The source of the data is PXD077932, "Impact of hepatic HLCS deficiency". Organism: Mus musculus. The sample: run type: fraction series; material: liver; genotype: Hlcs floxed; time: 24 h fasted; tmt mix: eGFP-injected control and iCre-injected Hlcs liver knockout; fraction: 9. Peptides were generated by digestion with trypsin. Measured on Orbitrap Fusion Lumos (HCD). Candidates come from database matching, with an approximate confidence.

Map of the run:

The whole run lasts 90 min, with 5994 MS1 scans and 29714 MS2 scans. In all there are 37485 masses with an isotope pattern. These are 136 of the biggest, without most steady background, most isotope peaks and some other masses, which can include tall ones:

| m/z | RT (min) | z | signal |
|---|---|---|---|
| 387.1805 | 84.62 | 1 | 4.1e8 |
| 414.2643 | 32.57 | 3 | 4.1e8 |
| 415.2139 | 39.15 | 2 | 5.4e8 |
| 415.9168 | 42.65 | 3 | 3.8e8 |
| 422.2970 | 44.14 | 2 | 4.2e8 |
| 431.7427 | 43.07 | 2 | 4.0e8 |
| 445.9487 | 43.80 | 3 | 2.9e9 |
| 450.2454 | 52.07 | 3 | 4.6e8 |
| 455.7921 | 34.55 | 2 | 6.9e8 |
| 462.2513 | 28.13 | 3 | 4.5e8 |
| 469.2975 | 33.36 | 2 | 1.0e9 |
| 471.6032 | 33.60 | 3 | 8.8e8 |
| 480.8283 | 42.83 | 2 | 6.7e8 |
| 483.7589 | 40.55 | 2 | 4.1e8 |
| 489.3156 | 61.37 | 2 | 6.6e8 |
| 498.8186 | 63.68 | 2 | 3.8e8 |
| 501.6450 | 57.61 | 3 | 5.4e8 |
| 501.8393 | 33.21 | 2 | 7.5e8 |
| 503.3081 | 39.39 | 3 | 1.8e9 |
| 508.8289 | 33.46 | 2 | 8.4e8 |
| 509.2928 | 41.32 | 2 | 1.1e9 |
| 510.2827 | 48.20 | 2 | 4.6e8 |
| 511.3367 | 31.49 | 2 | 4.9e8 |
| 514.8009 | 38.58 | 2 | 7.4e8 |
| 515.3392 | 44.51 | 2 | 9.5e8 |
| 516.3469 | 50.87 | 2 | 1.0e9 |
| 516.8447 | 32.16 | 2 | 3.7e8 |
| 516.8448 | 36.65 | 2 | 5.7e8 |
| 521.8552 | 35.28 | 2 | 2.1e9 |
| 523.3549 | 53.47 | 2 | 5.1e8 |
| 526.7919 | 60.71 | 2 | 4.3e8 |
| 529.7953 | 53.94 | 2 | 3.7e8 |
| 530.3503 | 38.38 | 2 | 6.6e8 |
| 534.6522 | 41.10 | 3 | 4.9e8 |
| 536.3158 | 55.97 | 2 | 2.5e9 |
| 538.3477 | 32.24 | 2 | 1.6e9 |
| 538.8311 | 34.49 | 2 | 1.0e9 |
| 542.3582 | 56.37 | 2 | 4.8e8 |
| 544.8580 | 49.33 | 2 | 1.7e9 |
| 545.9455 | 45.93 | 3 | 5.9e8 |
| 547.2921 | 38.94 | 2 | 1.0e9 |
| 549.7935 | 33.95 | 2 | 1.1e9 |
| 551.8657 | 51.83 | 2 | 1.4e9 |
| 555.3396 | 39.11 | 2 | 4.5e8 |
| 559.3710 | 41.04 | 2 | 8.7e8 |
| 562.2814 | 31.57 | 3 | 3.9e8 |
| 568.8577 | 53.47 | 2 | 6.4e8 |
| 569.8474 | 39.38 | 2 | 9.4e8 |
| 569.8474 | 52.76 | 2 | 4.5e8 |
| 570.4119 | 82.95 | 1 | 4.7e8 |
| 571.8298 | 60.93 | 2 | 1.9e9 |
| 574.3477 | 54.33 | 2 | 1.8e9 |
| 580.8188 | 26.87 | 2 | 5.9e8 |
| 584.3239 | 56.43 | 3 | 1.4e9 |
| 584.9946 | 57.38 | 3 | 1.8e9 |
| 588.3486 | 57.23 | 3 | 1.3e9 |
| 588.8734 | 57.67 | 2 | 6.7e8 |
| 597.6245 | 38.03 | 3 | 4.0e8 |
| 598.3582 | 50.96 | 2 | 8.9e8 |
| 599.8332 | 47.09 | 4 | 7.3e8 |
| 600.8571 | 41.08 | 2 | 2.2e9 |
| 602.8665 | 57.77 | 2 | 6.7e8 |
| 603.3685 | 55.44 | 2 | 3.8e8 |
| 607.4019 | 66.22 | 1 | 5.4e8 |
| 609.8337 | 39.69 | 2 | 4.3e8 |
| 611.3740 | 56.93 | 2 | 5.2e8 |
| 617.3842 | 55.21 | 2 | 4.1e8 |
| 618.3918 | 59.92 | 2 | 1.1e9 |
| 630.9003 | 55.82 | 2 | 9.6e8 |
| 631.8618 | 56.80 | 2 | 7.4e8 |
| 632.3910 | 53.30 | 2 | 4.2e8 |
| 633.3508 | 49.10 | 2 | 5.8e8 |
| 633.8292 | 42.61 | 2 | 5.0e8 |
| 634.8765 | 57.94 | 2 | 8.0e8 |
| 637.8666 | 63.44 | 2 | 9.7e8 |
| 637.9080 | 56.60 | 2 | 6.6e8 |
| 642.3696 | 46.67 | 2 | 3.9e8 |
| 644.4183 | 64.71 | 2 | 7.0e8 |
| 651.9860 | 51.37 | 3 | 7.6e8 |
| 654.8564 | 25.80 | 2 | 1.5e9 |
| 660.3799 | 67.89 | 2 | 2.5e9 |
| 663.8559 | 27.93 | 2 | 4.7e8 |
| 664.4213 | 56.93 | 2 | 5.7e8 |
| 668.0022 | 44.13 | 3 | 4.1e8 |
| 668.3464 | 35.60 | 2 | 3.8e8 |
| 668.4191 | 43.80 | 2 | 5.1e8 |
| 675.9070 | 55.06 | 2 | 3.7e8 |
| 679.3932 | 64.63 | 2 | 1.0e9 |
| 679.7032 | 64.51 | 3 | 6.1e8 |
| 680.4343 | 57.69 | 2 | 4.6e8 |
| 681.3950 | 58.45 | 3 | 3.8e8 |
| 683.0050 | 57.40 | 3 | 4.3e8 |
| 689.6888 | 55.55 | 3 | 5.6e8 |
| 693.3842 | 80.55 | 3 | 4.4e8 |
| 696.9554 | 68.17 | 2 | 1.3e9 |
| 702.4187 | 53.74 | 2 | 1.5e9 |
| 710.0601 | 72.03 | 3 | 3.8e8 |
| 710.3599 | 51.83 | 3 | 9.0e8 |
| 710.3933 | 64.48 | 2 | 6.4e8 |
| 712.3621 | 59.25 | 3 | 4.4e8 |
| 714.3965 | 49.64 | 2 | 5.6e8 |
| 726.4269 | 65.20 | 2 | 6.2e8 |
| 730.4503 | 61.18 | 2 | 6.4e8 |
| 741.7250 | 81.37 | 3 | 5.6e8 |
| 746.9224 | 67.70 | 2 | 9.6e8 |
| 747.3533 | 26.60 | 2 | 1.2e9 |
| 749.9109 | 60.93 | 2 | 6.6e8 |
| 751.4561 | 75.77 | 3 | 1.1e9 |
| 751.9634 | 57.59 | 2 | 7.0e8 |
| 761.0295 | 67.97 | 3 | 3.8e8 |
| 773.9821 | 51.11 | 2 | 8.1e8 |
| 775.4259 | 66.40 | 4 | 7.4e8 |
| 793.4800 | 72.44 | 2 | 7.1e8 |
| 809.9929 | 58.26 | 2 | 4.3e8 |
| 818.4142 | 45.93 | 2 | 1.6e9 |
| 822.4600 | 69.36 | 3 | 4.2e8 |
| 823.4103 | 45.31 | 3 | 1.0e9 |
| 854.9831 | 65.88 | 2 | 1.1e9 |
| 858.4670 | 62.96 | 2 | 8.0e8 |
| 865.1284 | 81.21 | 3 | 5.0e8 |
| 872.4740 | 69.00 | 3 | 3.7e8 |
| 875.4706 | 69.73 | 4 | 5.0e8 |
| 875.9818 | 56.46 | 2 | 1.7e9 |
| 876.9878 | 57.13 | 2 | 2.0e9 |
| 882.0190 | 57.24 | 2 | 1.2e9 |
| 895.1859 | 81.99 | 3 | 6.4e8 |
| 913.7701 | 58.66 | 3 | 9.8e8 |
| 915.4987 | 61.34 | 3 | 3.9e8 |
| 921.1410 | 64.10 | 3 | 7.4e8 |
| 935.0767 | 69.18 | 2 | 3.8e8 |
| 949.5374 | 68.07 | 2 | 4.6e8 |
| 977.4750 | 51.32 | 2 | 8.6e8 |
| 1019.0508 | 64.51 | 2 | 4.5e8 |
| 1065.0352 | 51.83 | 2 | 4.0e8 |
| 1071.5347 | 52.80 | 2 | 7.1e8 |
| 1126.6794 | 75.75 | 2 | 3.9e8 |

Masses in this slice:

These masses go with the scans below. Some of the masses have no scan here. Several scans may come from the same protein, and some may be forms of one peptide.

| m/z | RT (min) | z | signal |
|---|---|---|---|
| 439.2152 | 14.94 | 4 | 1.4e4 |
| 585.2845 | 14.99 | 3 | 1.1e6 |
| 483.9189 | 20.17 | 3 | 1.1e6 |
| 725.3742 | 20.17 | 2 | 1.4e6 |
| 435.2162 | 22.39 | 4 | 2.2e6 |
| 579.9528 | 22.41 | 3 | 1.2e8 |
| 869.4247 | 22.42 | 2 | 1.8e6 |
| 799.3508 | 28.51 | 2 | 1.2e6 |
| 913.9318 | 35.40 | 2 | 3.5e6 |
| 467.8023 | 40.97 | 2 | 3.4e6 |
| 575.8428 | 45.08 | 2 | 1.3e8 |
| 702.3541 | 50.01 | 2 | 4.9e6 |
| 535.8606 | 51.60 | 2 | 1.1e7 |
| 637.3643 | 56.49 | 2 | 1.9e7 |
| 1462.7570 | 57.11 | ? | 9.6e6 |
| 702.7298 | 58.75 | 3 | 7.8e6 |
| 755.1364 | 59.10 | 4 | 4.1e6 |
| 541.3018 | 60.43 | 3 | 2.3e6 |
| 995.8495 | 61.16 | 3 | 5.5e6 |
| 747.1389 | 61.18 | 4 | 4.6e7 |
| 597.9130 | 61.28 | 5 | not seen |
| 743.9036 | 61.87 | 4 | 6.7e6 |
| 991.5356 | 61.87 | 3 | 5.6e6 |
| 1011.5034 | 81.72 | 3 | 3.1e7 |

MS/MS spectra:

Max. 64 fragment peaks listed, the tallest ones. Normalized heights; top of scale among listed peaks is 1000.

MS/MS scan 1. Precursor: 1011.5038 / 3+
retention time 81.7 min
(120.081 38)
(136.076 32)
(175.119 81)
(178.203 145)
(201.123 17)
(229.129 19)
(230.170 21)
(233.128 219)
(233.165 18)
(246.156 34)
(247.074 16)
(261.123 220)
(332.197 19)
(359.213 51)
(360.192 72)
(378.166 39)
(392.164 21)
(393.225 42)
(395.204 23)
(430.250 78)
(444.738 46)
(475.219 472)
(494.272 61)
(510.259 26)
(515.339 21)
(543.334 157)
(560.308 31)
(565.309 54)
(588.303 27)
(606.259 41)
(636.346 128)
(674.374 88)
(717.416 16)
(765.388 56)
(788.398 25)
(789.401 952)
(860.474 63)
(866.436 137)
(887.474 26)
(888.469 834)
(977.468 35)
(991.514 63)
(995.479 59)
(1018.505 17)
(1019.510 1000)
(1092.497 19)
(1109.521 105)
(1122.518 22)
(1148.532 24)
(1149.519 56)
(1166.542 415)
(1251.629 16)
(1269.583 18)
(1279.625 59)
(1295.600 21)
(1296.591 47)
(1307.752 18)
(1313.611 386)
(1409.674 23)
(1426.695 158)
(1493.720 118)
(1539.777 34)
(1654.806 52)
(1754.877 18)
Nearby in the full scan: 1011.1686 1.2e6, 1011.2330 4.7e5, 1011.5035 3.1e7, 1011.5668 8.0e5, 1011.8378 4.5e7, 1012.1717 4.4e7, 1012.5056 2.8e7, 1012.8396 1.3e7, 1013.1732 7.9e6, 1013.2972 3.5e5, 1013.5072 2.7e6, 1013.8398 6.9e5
Interpretation: [TMT6plex]-EALMDVMPYVDILFGNETEAATFAR
Estimated probability: 0.99
Competing matches: none found
Matched peaks: {"immonium F": 120.081, "immonium Y": 136.076, "y1": 175.119, "y2-17": 229.129, "intact tag": 230.170, "int. PY-28": 233.128, "y2": 246.156, "int. MD": 247.074, "int. PY": 261.123, "b1": 359.213, "int. PYV": 360.192, "int. YVD": 378.166, "int. MPY": 392.164, "y3": 393.225, "b2": 430.250, "int. PYVD": 475.219, "y4": 494.272, "a3": 515.339, "b3": 543.334, "y5": 565.309, "int. PYVDI": 588.303, "y6": 636.346, "b4": 674.374, "y7": 765.388, "b5": 789.401, "a6": 860.474, "y8": 866.436, "b6": 888.469, "y9-18": 977.468, "a7": 991.514, "y9": 995.479, "b7": 1019.510, "y10-17": 1092.497, "y10": 1109.521, "y11-18": 1148.532, "y11-17": 1149.519, "y11": 1166.542, "a9": 1251.629, "b9": 1279.625, "y12-18": 1295.600, "y12-17": 1296.591, "y12": 1313.611, "y13-17": 1409.674, "y13": 1426.695, "b11": 1493.720, "y14": 1539.777, "y15": 1654.806}

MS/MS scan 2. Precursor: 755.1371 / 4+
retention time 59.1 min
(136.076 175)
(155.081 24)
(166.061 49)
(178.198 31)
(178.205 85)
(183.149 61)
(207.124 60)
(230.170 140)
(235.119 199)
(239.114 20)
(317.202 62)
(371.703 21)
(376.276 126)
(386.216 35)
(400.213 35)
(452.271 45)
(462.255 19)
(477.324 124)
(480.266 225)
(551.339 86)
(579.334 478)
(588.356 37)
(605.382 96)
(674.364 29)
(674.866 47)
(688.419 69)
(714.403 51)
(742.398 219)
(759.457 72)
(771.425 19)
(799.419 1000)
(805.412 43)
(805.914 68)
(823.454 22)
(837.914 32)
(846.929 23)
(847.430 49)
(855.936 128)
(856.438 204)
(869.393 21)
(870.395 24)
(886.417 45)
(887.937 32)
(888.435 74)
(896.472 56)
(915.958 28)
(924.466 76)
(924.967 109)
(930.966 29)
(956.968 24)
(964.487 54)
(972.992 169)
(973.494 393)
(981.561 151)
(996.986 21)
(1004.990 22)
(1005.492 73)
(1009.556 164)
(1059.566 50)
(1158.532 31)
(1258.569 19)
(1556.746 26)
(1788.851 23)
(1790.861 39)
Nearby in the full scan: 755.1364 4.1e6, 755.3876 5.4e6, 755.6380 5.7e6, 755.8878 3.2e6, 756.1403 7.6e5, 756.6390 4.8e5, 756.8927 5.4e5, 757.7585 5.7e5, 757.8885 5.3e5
Interpretation: [TMT6plex]-SYVYGPIPHTFDRDW[Dioxidation]VAM[Oxidation]QTK[TMT6plex]
Estimated probability: 0.80
Competing matches: anything else (0.20)
Matched peaks: {"immonium Y": 136.076, "int. GP": 155.081, "int. PH-28": 207.124, "intact tag": 230.170, "int. PH": 235.119, "int. HT": 239.114, "b1": 317.202, "y1": 376.276, "a2": 452.271, "b2-18": 462.255, "y2": 477.324, "b2": 480.266, "a3": 551.339, "b3": 579.334, "y3-17": 588.356, "y3": 605.382, "y4-64": 688.419, "a4": 714.403, "b4": 742.398, "y5-64": 759.457, "a5": 771.425, "b5": 799.419, "y5": 823.454, "y12-64^2": 855.936, "y12-64^2 13C": 856.438, "y12^2": 887.937, "b6": 896.472, "b14-17^2": 930.966, "y14-64^2": 972.992, "a7": 981.561, "y14^2": 1004.990, "b7": 1009.556}

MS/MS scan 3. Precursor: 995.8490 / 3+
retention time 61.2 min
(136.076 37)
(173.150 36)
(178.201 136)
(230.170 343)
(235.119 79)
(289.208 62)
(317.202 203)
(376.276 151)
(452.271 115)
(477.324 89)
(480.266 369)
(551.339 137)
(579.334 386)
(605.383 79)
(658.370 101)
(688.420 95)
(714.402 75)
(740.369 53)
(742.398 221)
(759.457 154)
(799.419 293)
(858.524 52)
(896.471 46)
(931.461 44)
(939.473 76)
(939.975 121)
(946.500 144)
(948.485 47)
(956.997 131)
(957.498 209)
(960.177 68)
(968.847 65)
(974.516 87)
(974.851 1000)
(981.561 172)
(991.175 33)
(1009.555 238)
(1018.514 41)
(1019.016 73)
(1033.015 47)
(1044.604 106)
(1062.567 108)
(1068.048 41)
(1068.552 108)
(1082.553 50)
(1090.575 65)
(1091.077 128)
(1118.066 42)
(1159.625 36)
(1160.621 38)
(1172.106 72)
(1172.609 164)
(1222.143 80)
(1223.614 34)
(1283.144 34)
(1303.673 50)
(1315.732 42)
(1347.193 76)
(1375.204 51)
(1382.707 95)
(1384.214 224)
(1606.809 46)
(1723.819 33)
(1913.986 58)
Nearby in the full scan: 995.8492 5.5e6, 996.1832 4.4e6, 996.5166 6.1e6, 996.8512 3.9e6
Interpretation: [TMT6plex]-SYVYGPIPHTFDRDWVAM[Oxidation]QTK[TMT6plex]
Estimated probability: 0.99
Competing matches: none found
Matched peaks: {"immonium Y": 136.076, "intact tag": 230.170, "a1": 289.208, "b1": 317.202, "y1": 376.276, "a2": 452.271, "y2": 477.324, "b2": 480.266, "a3": 551.339, "b3": 579.334, "y3": 605.383, "y4-64": 688.420, "a4": 714.402, "b4": 742.398, "y5-64": 759.457, "b5": 799.419, "y6-64": 858.524, "b6": 896.471, "y13-18^2": 931.461, "b14^2": 939.473, "b14^2 13C": 939.975, "p-64^3": 974.516, "a7": 981.561, "b7": 1009.555, "y7-64": 1044.604, "y8-64": 1159.625, "y8-64 13C": 1160.621, "y9-64": 1315.732, "b12": 1606.809}

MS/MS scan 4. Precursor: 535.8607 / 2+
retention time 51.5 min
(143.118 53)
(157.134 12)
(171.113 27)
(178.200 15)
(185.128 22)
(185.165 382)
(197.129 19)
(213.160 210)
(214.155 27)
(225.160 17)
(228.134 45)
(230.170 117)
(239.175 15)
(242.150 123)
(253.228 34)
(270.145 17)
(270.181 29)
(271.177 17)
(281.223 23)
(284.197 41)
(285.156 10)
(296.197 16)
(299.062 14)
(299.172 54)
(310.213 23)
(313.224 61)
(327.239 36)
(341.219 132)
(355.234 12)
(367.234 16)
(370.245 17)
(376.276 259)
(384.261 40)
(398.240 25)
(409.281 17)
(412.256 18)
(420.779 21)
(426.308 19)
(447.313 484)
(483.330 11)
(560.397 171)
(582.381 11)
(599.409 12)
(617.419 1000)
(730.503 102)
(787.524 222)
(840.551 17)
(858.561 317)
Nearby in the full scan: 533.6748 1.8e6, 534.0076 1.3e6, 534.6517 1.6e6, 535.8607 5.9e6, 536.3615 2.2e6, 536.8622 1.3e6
Interpretation: VIAGIGLAK[TMT6plex]
Estimated probability: 0.99
Competing matches: none found
Matched peaks: {"int. GI-28": 143.118, "int. IA-28": 157.134, "int. GI": 171.113, "int. IA": 185.128, "a2": 185.165, "b2": 213.160, "int. GIG": 228.134, "intact tag": 230.170, "int. IAG": 242.150, "b3": 284.197, "int. AGIG": 299.172, "a4": 313.224, "b4": 341.219, "int. IAGI": 355.234, "y1": 376.276, "y2": 447.313, "y3": 560.397, "y4-18": 599.409, "y4": 617.419, "y5": 730.503, "y6": 787.524, "y7": 858.561}

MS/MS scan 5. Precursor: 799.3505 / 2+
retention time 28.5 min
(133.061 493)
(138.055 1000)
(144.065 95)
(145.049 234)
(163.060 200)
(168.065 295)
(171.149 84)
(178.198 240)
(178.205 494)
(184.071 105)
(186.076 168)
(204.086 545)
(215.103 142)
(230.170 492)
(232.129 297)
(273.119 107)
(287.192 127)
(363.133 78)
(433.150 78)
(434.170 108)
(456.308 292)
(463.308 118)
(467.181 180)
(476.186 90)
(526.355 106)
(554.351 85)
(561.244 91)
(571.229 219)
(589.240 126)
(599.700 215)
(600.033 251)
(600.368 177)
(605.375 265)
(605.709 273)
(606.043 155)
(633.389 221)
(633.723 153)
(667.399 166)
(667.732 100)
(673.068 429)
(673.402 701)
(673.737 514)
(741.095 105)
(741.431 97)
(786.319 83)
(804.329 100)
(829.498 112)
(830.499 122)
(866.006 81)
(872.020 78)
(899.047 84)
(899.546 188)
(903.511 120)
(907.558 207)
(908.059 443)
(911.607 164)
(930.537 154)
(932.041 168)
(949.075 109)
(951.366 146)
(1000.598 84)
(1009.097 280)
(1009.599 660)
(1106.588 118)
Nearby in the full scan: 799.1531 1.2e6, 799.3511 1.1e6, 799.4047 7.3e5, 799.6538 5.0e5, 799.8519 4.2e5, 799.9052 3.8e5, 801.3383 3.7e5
Interpretation: GSGAC[Carbamidomethyl]GVNTM[Oxidation]ASSAVVN
Estimated probability: 0.90
Competing matches: none found
Matched peaks: {"y1": 133.061, "b3-18": 184.071, "y2-17": 215.103, "y2": 232.129, "b4": 273.119, "b5": 433.150, "a7": 561.244, "b7-18": 571.229, "b7": 589.240, "b9-18": 786.319, "b9": 804.329, "b10": 951.366}

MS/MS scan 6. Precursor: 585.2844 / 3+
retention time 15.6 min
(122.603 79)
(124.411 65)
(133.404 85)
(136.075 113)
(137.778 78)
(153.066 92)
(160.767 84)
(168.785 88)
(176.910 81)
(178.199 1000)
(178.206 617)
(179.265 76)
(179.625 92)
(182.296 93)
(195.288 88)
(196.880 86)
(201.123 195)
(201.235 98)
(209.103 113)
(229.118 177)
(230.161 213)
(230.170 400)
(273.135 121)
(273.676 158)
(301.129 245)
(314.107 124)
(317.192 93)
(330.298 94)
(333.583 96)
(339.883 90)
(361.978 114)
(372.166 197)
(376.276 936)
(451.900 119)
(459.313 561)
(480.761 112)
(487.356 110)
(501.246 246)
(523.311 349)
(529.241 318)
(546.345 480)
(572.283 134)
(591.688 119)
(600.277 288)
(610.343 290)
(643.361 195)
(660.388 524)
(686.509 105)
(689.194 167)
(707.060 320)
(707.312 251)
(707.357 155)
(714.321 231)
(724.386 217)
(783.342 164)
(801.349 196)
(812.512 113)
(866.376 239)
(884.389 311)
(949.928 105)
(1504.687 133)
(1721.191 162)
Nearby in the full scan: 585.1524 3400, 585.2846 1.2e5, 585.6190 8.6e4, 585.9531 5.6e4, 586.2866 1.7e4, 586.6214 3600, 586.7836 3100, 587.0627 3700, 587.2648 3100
Interpretation: VEYHAGGSTQNSM[Oxidation]K[TMT6plex]
Estimated probability: 0.99
Competing matches: none found
Matched peaks: {"immonium Y": 136.075, "a2": 201.123, "b2": 229.118, "intact tag": 230.170, "int. YHA": 372.166, "y1": 376.276, "y2-64": 459.313, "a4": 501.246, "y2": 523.311, "b4": 529.241, "y3-64": 546.345, "a5": 572.283, "b5": 600.277, "y3": 610.343, "y4-64": 660.388, "y4-17": 707.357, "b7": 714.321, "y4": 724.386, "b8-18": 783.342, "b8": 801.349, "b9-18": 884.389}

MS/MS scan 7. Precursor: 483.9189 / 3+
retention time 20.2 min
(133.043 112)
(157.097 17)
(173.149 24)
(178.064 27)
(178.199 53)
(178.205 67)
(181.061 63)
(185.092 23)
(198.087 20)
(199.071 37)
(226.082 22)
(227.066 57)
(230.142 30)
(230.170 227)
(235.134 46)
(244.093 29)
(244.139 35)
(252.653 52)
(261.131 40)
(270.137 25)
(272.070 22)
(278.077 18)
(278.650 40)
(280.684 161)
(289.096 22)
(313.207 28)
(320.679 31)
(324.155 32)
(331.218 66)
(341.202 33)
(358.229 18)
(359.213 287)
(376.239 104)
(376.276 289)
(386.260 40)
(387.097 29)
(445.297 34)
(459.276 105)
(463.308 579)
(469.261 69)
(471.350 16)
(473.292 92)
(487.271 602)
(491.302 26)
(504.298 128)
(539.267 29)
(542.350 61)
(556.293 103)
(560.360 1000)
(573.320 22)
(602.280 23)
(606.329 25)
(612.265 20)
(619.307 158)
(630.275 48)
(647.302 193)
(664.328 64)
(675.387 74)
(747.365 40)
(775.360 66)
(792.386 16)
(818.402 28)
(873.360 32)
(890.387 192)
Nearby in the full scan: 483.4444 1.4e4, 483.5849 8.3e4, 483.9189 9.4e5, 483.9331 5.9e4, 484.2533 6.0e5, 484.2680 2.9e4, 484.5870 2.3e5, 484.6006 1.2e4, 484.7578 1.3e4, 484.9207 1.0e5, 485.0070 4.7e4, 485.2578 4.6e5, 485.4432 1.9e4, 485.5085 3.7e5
Interpretation: [TMT6plex]-EQC[Carbamidomethyl]QDPSK[TMT6plex]
Estimated probability: 0.99
Competing matches: none found
Matched peaks: {"immonium C(cam)": 133.043, "int. PS-28": 157.097, "int. PS": 185.092, "intact tag": 230.170, "int. QD": 244.093, "y3^2": 280.684, "int. QC[Carbamidomethyl]": 289.096, "a1": 331.218, "b1": 359.213, "y1": 376.276, "y2-18": 445.297, "a2": 459.276, "y2": 463.308, "b2-18": 469.261, "b2": 487.271, "y3-18": 542.350, "y3": 560.360, "a3": 619.307, "b3-17": 630.275, "b3": 647.302, "y4": 675.387, "a4": 747.365, "b4": 775.360, "b5-17": 873.360, "b5": 890.387}

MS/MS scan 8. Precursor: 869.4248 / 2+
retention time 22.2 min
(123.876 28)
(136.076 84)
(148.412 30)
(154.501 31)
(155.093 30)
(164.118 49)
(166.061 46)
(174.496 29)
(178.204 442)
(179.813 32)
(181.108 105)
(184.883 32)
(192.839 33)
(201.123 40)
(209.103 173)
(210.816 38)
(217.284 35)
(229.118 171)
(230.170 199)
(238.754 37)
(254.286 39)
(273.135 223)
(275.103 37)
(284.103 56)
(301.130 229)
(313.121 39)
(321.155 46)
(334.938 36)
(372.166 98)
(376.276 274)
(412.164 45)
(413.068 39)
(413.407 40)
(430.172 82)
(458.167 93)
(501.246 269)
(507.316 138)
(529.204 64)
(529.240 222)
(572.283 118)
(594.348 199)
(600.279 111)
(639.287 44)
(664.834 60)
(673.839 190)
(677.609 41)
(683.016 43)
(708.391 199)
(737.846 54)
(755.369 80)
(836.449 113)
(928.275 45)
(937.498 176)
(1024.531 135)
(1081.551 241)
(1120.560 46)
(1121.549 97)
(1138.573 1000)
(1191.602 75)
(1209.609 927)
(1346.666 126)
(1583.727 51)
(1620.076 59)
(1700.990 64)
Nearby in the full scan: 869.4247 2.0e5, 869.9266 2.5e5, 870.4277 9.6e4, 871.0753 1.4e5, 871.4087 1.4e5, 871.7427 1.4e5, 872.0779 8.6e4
Compared with scan 6, the neutral mass is about 16.00 Da lighter. Shared peaks include that scan's b2, b4, b5 and y1. Moved by the same mass: scan 6's y2 to 507.316, y3 to 594.348, y4 to 708.391.
Interpretation: VEYHAGGSTQNSMK[TMT6plex]
Estimated probability: 0.99
Competing matches: none found
Matched peaks: {"immonium Y": 136.076, "int. HA-28": 181.108, "a2": 201.123, "int. HA": 209.103, "b2": 229.118, "intact tag": 230.170, "int. YH-28": 273.135, "int. YH": 301.130, "int. YHA": 372.166, "y1": 376.276, "int. EYH-18": 412.164, "int. EYH": 430.172, "a4": 501.246, "y2": 507.316, "b4": 529.240, "a5": 572.283, "y3": 594.348, "b5": 600.279, "b6-18": 639.287, "y11-18^2": 664.834, "y11^2": 673.839, "y4": 708.391, "y12^2": 755.369, "y5": 836.449, "y6": 937.498, "y7": 1024.531, "y8": 1081.551, "y9-18": 1120.560, "y9-17": 1121.549, "y9": 1138.573, "y10-18": 1191.602, "y10": 1209.609, "y11": 1346.666}

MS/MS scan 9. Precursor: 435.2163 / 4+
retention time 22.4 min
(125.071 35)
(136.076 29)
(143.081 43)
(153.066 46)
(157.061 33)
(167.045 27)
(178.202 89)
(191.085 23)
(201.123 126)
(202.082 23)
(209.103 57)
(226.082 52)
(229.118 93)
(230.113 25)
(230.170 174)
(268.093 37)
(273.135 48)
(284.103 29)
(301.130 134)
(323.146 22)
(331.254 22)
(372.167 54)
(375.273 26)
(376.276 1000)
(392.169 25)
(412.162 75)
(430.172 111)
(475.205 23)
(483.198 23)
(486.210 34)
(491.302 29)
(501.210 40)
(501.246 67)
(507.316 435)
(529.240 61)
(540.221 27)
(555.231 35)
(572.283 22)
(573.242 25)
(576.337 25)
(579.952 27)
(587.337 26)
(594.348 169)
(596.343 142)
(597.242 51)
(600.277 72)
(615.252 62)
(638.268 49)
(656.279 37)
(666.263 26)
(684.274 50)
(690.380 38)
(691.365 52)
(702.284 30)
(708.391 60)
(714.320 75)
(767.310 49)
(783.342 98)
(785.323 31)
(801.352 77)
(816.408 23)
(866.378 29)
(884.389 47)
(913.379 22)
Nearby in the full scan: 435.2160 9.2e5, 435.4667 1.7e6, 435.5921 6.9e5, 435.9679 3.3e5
Same neutral mass as scan 8, at another charge and at about the same time. The peaks in common include scan 8's b2, b4, b5, y1, y2, y3 and y4.
Interpretation: VEYHAGGSTQNSMK[TMT6plex]
Estimated probability: 0.99
Competing matches: none found
Matched peaks: {"immonium Y": 136.076, "a2": 201.123, "int. NS": 202.082, "int. HA": 209.103, "b2": 229.118, "int. TQ": 230.113, "intact tag": 230.170, "int. YH-28": 273.135, "int. YH": 301.130, "int. HAGG": 323.146, "int. YHA": 372.167, "y1": 376.276, "int. EYH-18": 412.162, "int. EYH": 430.172, "int. EYHA": 501.210, "a4": 501.246, "y2": 507.316, "b4": 529.240, "a5": 572.283, "y3-18": 576.337, "p^3": 579.952, "y3": 594.348, "b5": 600.277, "y4-18": 690.380, "y4-17": 691.365, "y4": 708.391, "b7": 714.320, "b8-18": 783.342, "b8": 801.352, "b9-18": 884.389}

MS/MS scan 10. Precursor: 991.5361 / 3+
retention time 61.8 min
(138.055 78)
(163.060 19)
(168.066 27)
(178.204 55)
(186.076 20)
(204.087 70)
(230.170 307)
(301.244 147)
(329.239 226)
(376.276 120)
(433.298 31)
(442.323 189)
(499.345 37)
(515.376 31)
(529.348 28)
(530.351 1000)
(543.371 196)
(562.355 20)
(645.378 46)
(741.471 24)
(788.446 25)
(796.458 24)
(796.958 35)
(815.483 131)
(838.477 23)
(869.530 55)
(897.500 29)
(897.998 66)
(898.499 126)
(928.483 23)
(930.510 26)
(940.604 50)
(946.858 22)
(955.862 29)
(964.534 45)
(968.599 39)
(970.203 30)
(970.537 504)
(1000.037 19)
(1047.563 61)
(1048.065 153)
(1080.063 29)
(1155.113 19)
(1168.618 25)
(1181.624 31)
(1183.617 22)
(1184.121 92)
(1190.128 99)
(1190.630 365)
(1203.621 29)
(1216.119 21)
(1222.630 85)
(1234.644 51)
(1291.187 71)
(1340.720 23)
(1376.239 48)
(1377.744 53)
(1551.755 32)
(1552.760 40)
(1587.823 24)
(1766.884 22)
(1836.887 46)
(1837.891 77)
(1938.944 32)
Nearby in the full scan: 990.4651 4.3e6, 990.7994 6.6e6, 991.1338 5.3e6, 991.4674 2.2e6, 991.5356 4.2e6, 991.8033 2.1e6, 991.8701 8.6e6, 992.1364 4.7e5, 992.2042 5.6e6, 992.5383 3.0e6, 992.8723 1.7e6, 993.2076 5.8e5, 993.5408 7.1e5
Interpretation: [TMT6plex]-VLTPTQVM[Oxidation]NRPSSISWDGLDPGK[TMT6plex]
Estimated probability: 0.99
Competing matches: none found
Matched peaks: {"intact tag": 230.170, "a1": 301.244, "b1": 329.239, "y1": 376.276, "y2": 433.298, "b2": 442.323, "a3": 515.376, "y3": 530.351, "b3": 543.371, "y4": 645.378, "b5": 741.471, "y6": 815.483, "b6": 869.530, "y7": 930.510, "a7": 940.604, "b7": 968.599, "p-64^3": 970.203, "y9": 1203.621, "y13": 1587.823}

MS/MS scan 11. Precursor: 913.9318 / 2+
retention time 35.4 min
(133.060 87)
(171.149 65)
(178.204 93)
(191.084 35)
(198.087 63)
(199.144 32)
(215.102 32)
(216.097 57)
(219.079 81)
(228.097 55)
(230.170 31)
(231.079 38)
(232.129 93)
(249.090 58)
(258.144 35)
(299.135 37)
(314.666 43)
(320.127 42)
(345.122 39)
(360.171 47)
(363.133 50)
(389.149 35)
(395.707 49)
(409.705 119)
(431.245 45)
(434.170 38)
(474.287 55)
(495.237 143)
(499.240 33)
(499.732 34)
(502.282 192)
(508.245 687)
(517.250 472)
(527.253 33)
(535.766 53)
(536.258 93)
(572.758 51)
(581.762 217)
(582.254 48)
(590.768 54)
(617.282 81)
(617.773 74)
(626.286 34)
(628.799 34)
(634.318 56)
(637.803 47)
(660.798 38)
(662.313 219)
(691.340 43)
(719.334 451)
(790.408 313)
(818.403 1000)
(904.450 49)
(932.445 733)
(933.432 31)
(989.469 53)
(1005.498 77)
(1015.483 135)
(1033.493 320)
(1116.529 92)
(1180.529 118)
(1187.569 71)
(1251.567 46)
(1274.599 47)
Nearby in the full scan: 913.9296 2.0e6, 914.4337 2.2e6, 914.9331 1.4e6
Relative to scan 5, the neutral mass is about 229.16 Da heavier. The peaks in common include that scan's y1 and y2. Shifted by that mass: scan 5's b4 to 502.282, b5 to 662.313, b7 to 818.403, b9 to 1033.493, b10 to 1180.529.
Interpretation: [TMT6plex]-GSGAC[Carbamidomethyl]GVNTM[Oxidation]ASSAVVN
Estimated probability: 0.99
Competing matches: none found
Matched peaks: {"y1": 133.060, "int. VV-28": 171.149, "int. M[Oxidation]A-28": 191.084, "int. NT-18": 198.087, "int. VV": 199.144, "y2-17": 215.102, "int. NT": 216.097, "int. M[Oxidation]A": 219.079, "intact tag": 230.170, "int. TM[Oxidation]-18": 231.079, "y2": 232.129, "int. TM[Oxidation]": 249.090, "int. SAV": 258.144, "int. TM[Oxidation]A": 320.127, "int. NTM[Oxidation]-18": 345.122, "int. NTM[Oxidation]": 363.133, "b3": 431.245, "int. NTM[Oxidation]A": 434.170, "a4": 474.287, "b4": 502.282, "a5": 634.318, "b5": 662.313, "a6": 691.340, "b6": 719.334, "a7": 790.408, "b7": 818.403, "a8": 904.450, "b8": 932.445, "a9": 1005.498, "b9-18": 1015.483, "b9": 1033.493, "b10-64": 1116.529, "b10": 1180.529, "b11-64": 1187.569, "b11": 1251.567, "b12-64": 1274.599}

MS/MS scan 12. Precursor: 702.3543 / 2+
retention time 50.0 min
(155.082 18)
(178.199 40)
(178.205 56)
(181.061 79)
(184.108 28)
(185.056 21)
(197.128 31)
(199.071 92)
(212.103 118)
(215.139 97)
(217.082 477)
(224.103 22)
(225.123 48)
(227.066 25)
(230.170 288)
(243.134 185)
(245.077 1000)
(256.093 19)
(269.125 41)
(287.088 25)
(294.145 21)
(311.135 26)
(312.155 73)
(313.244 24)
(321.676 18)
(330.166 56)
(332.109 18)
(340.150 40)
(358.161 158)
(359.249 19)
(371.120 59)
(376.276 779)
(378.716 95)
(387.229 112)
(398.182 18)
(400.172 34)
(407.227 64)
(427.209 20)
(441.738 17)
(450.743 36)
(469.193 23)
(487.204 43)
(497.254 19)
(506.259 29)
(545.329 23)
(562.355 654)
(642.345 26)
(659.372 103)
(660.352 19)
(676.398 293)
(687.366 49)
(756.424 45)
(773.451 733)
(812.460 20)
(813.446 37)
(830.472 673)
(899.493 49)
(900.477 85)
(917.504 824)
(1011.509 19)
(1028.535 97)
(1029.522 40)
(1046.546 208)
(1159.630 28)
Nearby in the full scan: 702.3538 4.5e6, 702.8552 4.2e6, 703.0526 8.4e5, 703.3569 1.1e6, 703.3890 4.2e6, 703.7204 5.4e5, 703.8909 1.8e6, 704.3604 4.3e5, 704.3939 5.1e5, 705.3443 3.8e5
Interpretation: DELESGPNWK[TMT6plex]
Estimated probability: 0.99
Competing matches: none found
Matched peaks: {"int. GP": 155.082, "int. PN-28": 184.108, "int. PN": 212.103, "int. EL-28": 215.139, "a2": 217.082, "int. EL-18": 225.123, "b2-18": 227.066, "intact tag": 230.170, "int. EL": 243.134, "b2": 245.077, "int. GPN": 269.125, "a3": 330.166, "b3-18": 340.150, "b3": 358.161, "y1-17": 359.249, "y1": 376.276, "int. PNW": 398.182, "y5-17^2": 407.227, "y6-17^2": 450.743, "b4-18": 469.193, "b4": 487.204, "y2-17": 545.329, "y2": 562.355, "y3-17": 659.372, "y3": 676.398, "y4-17": 756.424, "y4": 773.451, "y5-17": 813.446, "y5": 830.472, "y6-18": 899.493, "y6-17": 900.477, "y6": 917.504, "y7-18": 1028.535, "y7-17": 1029.522, "y7": 1046.546, "y8": 1159.630}

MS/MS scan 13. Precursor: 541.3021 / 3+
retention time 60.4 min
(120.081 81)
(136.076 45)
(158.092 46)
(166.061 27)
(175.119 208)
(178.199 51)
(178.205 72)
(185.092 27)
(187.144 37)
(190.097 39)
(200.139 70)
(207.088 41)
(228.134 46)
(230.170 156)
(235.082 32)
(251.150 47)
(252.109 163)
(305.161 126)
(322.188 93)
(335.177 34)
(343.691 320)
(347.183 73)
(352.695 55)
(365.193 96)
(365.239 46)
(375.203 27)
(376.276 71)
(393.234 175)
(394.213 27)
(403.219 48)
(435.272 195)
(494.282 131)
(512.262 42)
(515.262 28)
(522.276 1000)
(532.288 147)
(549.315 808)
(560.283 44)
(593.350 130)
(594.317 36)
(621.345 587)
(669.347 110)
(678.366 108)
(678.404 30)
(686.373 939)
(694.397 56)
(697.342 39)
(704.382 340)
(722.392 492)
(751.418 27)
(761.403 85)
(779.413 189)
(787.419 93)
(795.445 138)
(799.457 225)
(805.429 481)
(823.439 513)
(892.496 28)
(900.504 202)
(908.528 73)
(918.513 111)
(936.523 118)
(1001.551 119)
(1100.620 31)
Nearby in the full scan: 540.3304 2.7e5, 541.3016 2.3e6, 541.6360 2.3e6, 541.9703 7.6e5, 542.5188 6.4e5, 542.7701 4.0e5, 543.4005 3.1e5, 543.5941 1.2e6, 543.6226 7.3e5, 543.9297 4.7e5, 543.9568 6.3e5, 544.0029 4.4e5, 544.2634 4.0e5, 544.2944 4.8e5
Interpretation: [TMT6plex]-YEVTTIHNLFR
Estimated probability: 0.99
Competing matches: none found
Matched peaks: {"immonium F": 120.081, "immonium Y": 136.076, "y1-17": 158.092, "y1": 175.119, "int. NL-28": 200.139, "int. NL": 228.134, "intact tag": 230.170, "int. IH": 251.150, "int. HN": 252.109, "y2-17": 305.161, "y2": 322.188, "y5-17^2": 335.177, "y5^2": 343.691, "int. IHN": 365.193, "a1": 365.239, "int. NLF": 375.203, "b1": 393.234, "y3": 435.272, "a2": 494.282, "int. HNLF": 512.262, "b2": 522.276, "y4-17": 532.288, "y4": 549.315, "a3": 593.350, "b8^2": 594.317, "b3": 621.345, "y5-17": 669.347, "y5": 686.373, "a4": 694.397, "b4-18": 704.382, "b4": 722.392, "a5": 795.445, "y6": 799.457, "b5-18": 805.429, "b5": 823.439, "y7": 900.504, "a6": 908.528, "b6-18": 918.513, "b6": 936.523, "y8": 1001.551, "y9": 1100.620}

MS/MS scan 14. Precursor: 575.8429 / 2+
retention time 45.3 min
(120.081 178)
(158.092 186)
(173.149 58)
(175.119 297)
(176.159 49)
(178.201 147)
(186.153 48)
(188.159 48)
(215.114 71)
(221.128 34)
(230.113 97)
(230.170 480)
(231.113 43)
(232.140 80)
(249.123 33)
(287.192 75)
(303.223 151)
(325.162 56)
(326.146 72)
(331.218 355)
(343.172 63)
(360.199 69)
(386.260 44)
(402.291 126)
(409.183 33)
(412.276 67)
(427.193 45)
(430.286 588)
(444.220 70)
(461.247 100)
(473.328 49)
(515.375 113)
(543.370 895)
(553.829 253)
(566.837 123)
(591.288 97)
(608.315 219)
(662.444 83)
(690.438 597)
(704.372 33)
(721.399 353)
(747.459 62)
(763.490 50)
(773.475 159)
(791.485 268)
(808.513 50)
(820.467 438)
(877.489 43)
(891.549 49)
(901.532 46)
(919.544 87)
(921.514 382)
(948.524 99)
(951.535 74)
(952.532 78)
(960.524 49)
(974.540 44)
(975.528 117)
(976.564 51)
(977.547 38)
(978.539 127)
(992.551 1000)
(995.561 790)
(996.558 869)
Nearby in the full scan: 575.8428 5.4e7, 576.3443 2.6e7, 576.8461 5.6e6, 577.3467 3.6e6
Interpretation: [TMT6plex]-TVIFTQGR
Estimated probability: 0.99
Competing matches: none found
Matched peaks: {"immonium F": 120.081, "y1-17": 158.092, "y1": 175.119, "y2-17": 215.114, "int. FT-28": 221.128, "int. TQ": 230.113, "intact tag": 230.170, "int. FT-18": 231.113, "y2": 232.140, "int. FT": 249.123, "a1": 303.223, "b1": 331.218, "y3-17": 343.172, "y3": 360.199, "a2": 402.291, "b2-18": 412.276, "b2": 430.286, "y4-17": 444.220, "y4": 461.247, "a3": 515.375, "b3": 543.370, "p-18^2": 566.837, "y5-17": 591.288, "y5": 608.315, "a4": 662.444, "b4": 690.438, "y6-17": 704.372, "y6": 721.399, "a5": 763.490, "b5-18": 773.475, "b5": 791.485, "y7": 820.467, "a6": 891.549, "b6-18": 901.532, "b6": 919.544, "b7": 976.564}

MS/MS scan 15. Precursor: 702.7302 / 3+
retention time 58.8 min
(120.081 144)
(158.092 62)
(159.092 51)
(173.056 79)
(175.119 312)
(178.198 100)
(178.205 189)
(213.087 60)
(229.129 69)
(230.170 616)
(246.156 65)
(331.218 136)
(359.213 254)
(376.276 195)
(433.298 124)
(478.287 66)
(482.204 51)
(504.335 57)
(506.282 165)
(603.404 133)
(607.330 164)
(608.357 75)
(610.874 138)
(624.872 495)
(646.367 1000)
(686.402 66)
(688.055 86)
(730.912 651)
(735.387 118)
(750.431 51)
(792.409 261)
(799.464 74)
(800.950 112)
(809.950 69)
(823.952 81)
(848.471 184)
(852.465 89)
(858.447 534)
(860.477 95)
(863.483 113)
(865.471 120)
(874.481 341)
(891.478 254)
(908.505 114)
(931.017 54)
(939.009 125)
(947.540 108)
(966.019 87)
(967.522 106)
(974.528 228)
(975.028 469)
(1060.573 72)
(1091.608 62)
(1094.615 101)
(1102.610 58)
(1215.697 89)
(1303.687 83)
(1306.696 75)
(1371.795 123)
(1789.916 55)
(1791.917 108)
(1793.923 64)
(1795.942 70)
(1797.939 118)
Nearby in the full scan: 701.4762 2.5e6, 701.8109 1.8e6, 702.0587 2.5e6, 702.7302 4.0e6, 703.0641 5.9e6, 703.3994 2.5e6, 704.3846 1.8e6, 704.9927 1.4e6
Interpretation: [TMT6plex]-EFTQGVK[TMT6plex]PDWTIAR
Estimated probability: 0.99
Competing matches: none found
Matched peaks: {"immonium F": 120.081, "y1-17": 158.092, "immonium W": 159.092, "y1": 175.119, "int. PD": 213.087, "y2-17": 229.129, "intact tag": 230.170, "y2": 246.156, "a1": 331.218, "b1": 359.213, "a2": 478.287, "b2": 506.282, "b3": 607.330, "y8^2": 608.357, "b7^2": 624.872, "y5": 646.367, "y10^2": 686.402, "b9^2": 730.912, "b4": 735.387, "y11^2": 750.431, "b5": 792.409, "y12^2": 800.950, "b10^2": 823.952, "y7": 858.447, "a6": 863.483, "b11-18^2": 865.471, "b11^2": 874.481, "b6": 891.478, "b12^2": 931.017, "y8": 1215.697, "y10": 1371.795}

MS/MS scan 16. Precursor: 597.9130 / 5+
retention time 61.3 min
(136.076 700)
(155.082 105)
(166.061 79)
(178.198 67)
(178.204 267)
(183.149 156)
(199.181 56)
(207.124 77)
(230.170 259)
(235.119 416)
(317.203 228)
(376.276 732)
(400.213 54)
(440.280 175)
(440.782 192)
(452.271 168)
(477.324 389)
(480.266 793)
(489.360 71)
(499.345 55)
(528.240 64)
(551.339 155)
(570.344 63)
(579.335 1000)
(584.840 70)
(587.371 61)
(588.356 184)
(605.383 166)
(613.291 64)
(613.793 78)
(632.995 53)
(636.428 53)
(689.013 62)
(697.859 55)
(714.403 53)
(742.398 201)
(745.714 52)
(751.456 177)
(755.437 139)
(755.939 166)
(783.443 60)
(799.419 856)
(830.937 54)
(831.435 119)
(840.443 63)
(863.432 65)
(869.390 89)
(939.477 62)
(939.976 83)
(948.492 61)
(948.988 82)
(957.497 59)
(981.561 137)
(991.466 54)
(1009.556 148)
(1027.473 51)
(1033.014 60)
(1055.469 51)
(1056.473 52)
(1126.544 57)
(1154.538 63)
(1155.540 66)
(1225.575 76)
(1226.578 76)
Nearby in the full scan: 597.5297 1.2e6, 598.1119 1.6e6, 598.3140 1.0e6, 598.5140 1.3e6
The same neutral mass as scan 3, at another charge and at about the same time. Recurring here: scan 3's b3, b4, b5, b7, b14^2, y1, y2 and y3.
Interpretation: [TMT6plex]-SYVYGPIPHTFDRDWVAM[Oxidation]QTK[TMT6plex]
Estimated probability: 0.99
Competing matches: none found
Matched peaks: {"immonium Y": 136.076, "int. GP": 155.082, "int. PH-28": 207.124, "intact tag": 230.170, "int. PH": 235.119, "b1": 317.203, "y1": 376.276, "a2": 452.271, "y2": 477.324, "b2": 480.266, "a3": 551.339, "b3": 579.335, "y3-18": 587.371, "y3-17": 588.356, "y3": 605.383, "a4": 714.403, "b4": 742.398, "b5": 799.419, "y12-17^2": 863.432, "b14^2": 939.477, "b14^2 13C": 939.976, "a7": 981.561, "b7": 1009.556}

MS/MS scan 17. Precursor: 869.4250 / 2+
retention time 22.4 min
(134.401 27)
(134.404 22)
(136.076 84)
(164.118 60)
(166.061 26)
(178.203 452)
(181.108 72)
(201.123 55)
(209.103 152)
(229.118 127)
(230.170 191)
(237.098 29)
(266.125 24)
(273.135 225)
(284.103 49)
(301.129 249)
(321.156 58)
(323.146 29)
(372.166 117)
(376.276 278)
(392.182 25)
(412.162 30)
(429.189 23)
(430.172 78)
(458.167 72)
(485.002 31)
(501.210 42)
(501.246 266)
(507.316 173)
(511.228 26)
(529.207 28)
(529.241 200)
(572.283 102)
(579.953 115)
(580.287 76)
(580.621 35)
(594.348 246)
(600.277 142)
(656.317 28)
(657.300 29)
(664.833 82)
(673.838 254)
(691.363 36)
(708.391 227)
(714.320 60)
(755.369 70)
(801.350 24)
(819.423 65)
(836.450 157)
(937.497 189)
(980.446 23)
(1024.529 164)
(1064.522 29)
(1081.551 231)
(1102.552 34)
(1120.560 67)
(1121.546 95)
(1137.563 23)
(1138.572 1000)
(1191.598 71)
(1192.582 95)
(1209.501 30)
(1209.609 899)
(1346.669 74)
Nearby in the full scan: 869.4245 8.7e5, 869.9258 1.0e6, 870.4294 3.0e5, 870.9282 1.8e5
The same precursor as scan 8 and at about the same time. The peaks in common include that scan's y6, y7, y8, y9, y10, y11, y11^2 and y12^2.
Interpretation: VEYHAGGSTQNSMK[TMT6plex]
Estimated probability: 0.99
Competing matches: none found
Matched peaks: {"immonium Y": 136.076, "int. HA-28": 181.108, "a2": 201.123, "int. HA": 209.103, "b2": 229.118, "intact tag": 230.170, "int. HAG": 266.125, "int. YH-28": 273.135, "int. YH": 301.129, "int. HAGG": 323.146, "int. YHA": 372.166, "y1": 376.276, "b3": 392.182, "int. EYH-18": 412.162, "int. YHAG": 429.189, "int. EYH": 430.172, "int. EYHA": 501.210, "a4": 501.246, "y2": 507.316, "b4-18": 511.228, "b4": 529.241, "a5": 572.283, "y3": 594.348, "b5": 600.277, "b6": 657.300, "y11-18^2": 664.833, "y11^2": 673.838, "y4-17": 691.363, "y4": 708.391, "b7": 714.320, "y12^2": 755.369, "b8": 801.350, "y5-17": 819.423, "y5": 836.450, "y6": 937.497, "y7": 1024.529, "y8-17": 1064.522, "y8": 1081.551, "y9-18": 1120.560, "y9-17": 1121.546, "y9": 1138.572, "y10-18": 1191.598, "y10-17": 1192.582, "y10": 1209.609, "y11": 1346.669}

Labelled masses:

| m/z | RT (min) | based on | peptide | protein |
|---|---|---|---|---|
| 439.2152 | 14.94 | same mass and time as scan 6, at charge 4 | VEYHAGGSTQNSM[Oxidation]K[TMT6plex] | Adk |
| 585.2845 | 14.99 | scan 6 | VEYHAGGSTQNSM[Oxidation]K[TMT6plex] | Adk |
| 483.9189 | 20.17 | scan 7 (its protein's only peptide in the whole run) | [TMT6plex]-EQC[Carbamidomethyl]QDPSK[TMT6plex] | Ncstn (rests on one peptide) |
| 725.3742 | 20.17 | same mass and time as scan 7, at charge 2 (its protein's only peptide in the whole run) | [TMT6plex]-EQC[Carbamidomethyl]QDPSK[TMT6plex] | Ncstn (rests on one peptide) |
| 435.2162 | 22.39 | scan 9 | VEYHAGGSTQNSMK[TMT6plex] | Adk |
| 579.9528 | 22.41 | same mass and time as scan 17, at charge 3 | VEYHAGGSTQNSMK[TMT6plex] | Adk |
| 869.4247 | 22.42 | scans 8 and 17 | VEYHAGGSTQNSMK[TMT6plex] | Adk |
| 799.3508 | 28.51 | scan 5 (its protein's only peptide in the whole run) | GSGAC[Carbamidomethyl]GVNTM[Oxidation]ASSAVVN | Ctsf (rests on one peptide) |
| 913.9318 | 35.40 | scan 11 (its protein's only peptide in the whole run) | [TMT6plex]-GSGAC[Carbamidomethyl]GVNTM[Oxidation]ASSAVVN | Ctsf (rests on one peptide) |
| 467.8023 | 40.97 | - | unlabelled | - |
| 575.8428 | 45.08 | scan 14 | [TMT6plex]-TVIFTQGR | Adk |
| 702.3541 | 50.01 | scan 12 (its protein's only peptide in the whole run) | DELESGPNWK[TMT6plex] | Icam1 (rests on one peptide) |
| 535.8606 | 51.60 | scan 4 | VIAGIGLAK[TMT6plex] | Nedd4 |
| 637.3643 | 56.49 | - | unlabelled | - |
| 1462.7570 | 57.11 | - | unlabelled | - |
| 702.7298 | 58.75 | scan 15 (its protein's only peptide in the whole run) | [TMT6plex]-EFTQGVK[TMT6plex]PDWTIAR | Maip1 (rests on one peptide) |
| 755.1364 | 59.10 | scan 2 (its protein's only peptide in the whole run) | [TMT6plex]-SYVYGPIPHTFDRDW[Dioxidation]VAM[Oxidation]QTK[TMT6plex] (uncertain) | Cox4i1, if the peptide is right (rests on one peptide) |
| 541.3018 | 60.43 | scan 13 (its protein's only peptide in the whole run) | [TMT6plex]-YEVTTIHNLFR | Serpind1 (rests on one peptide) |
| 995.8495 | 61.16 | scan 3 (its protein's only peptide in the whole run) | [TMT6plex]-SYVYGPIPHTFDRDWVAM[Oxidation]QTK[TMT6plex] | Cox4i1 (rests on one peptide) |
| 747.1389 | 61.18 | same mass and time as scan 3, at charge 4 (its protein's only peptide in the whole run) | [TMT6plex]-SYVYGPIPHTFDRDWVAM[Oxidation]QTK[TMT6plex] | Cox4i1 (rests on one peptide) |
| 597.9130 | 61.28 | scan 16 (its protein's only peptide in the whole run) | [TMT6plex]-SYVYGPIPHTFDRDWVAM[Oxidation]QTK[TMT6plex] | Cox4i1 (rests on one peptide) |
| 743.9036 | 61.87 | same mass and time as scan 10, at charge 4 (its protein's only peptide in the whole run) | [TMT6plex]-VLTPTQVM[Oxidation]NRPSSISWDGLDPGK[TMT6plex] | Pebp1 (rests on one peptide) |
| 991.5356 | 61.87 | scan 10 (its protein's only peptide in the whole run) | [TMT6plex]-VLTPTQVM[Oxidation]NRPSSISWDGLDPGK[TMT6plex] | Pebp1 (rests on one peptide) |
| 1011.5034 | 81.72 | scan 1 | [TMT6plex]-EALMDVMPYVDILFGNETEAATFAR | Adk |

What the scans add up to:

- Scans 1, 6, 8, 9, 14 and 17: 3 peptides of Adenosine kinase (Adk, P55264). These scans cover residues 74-87, 224-248 and 277-284 of its 361 residues.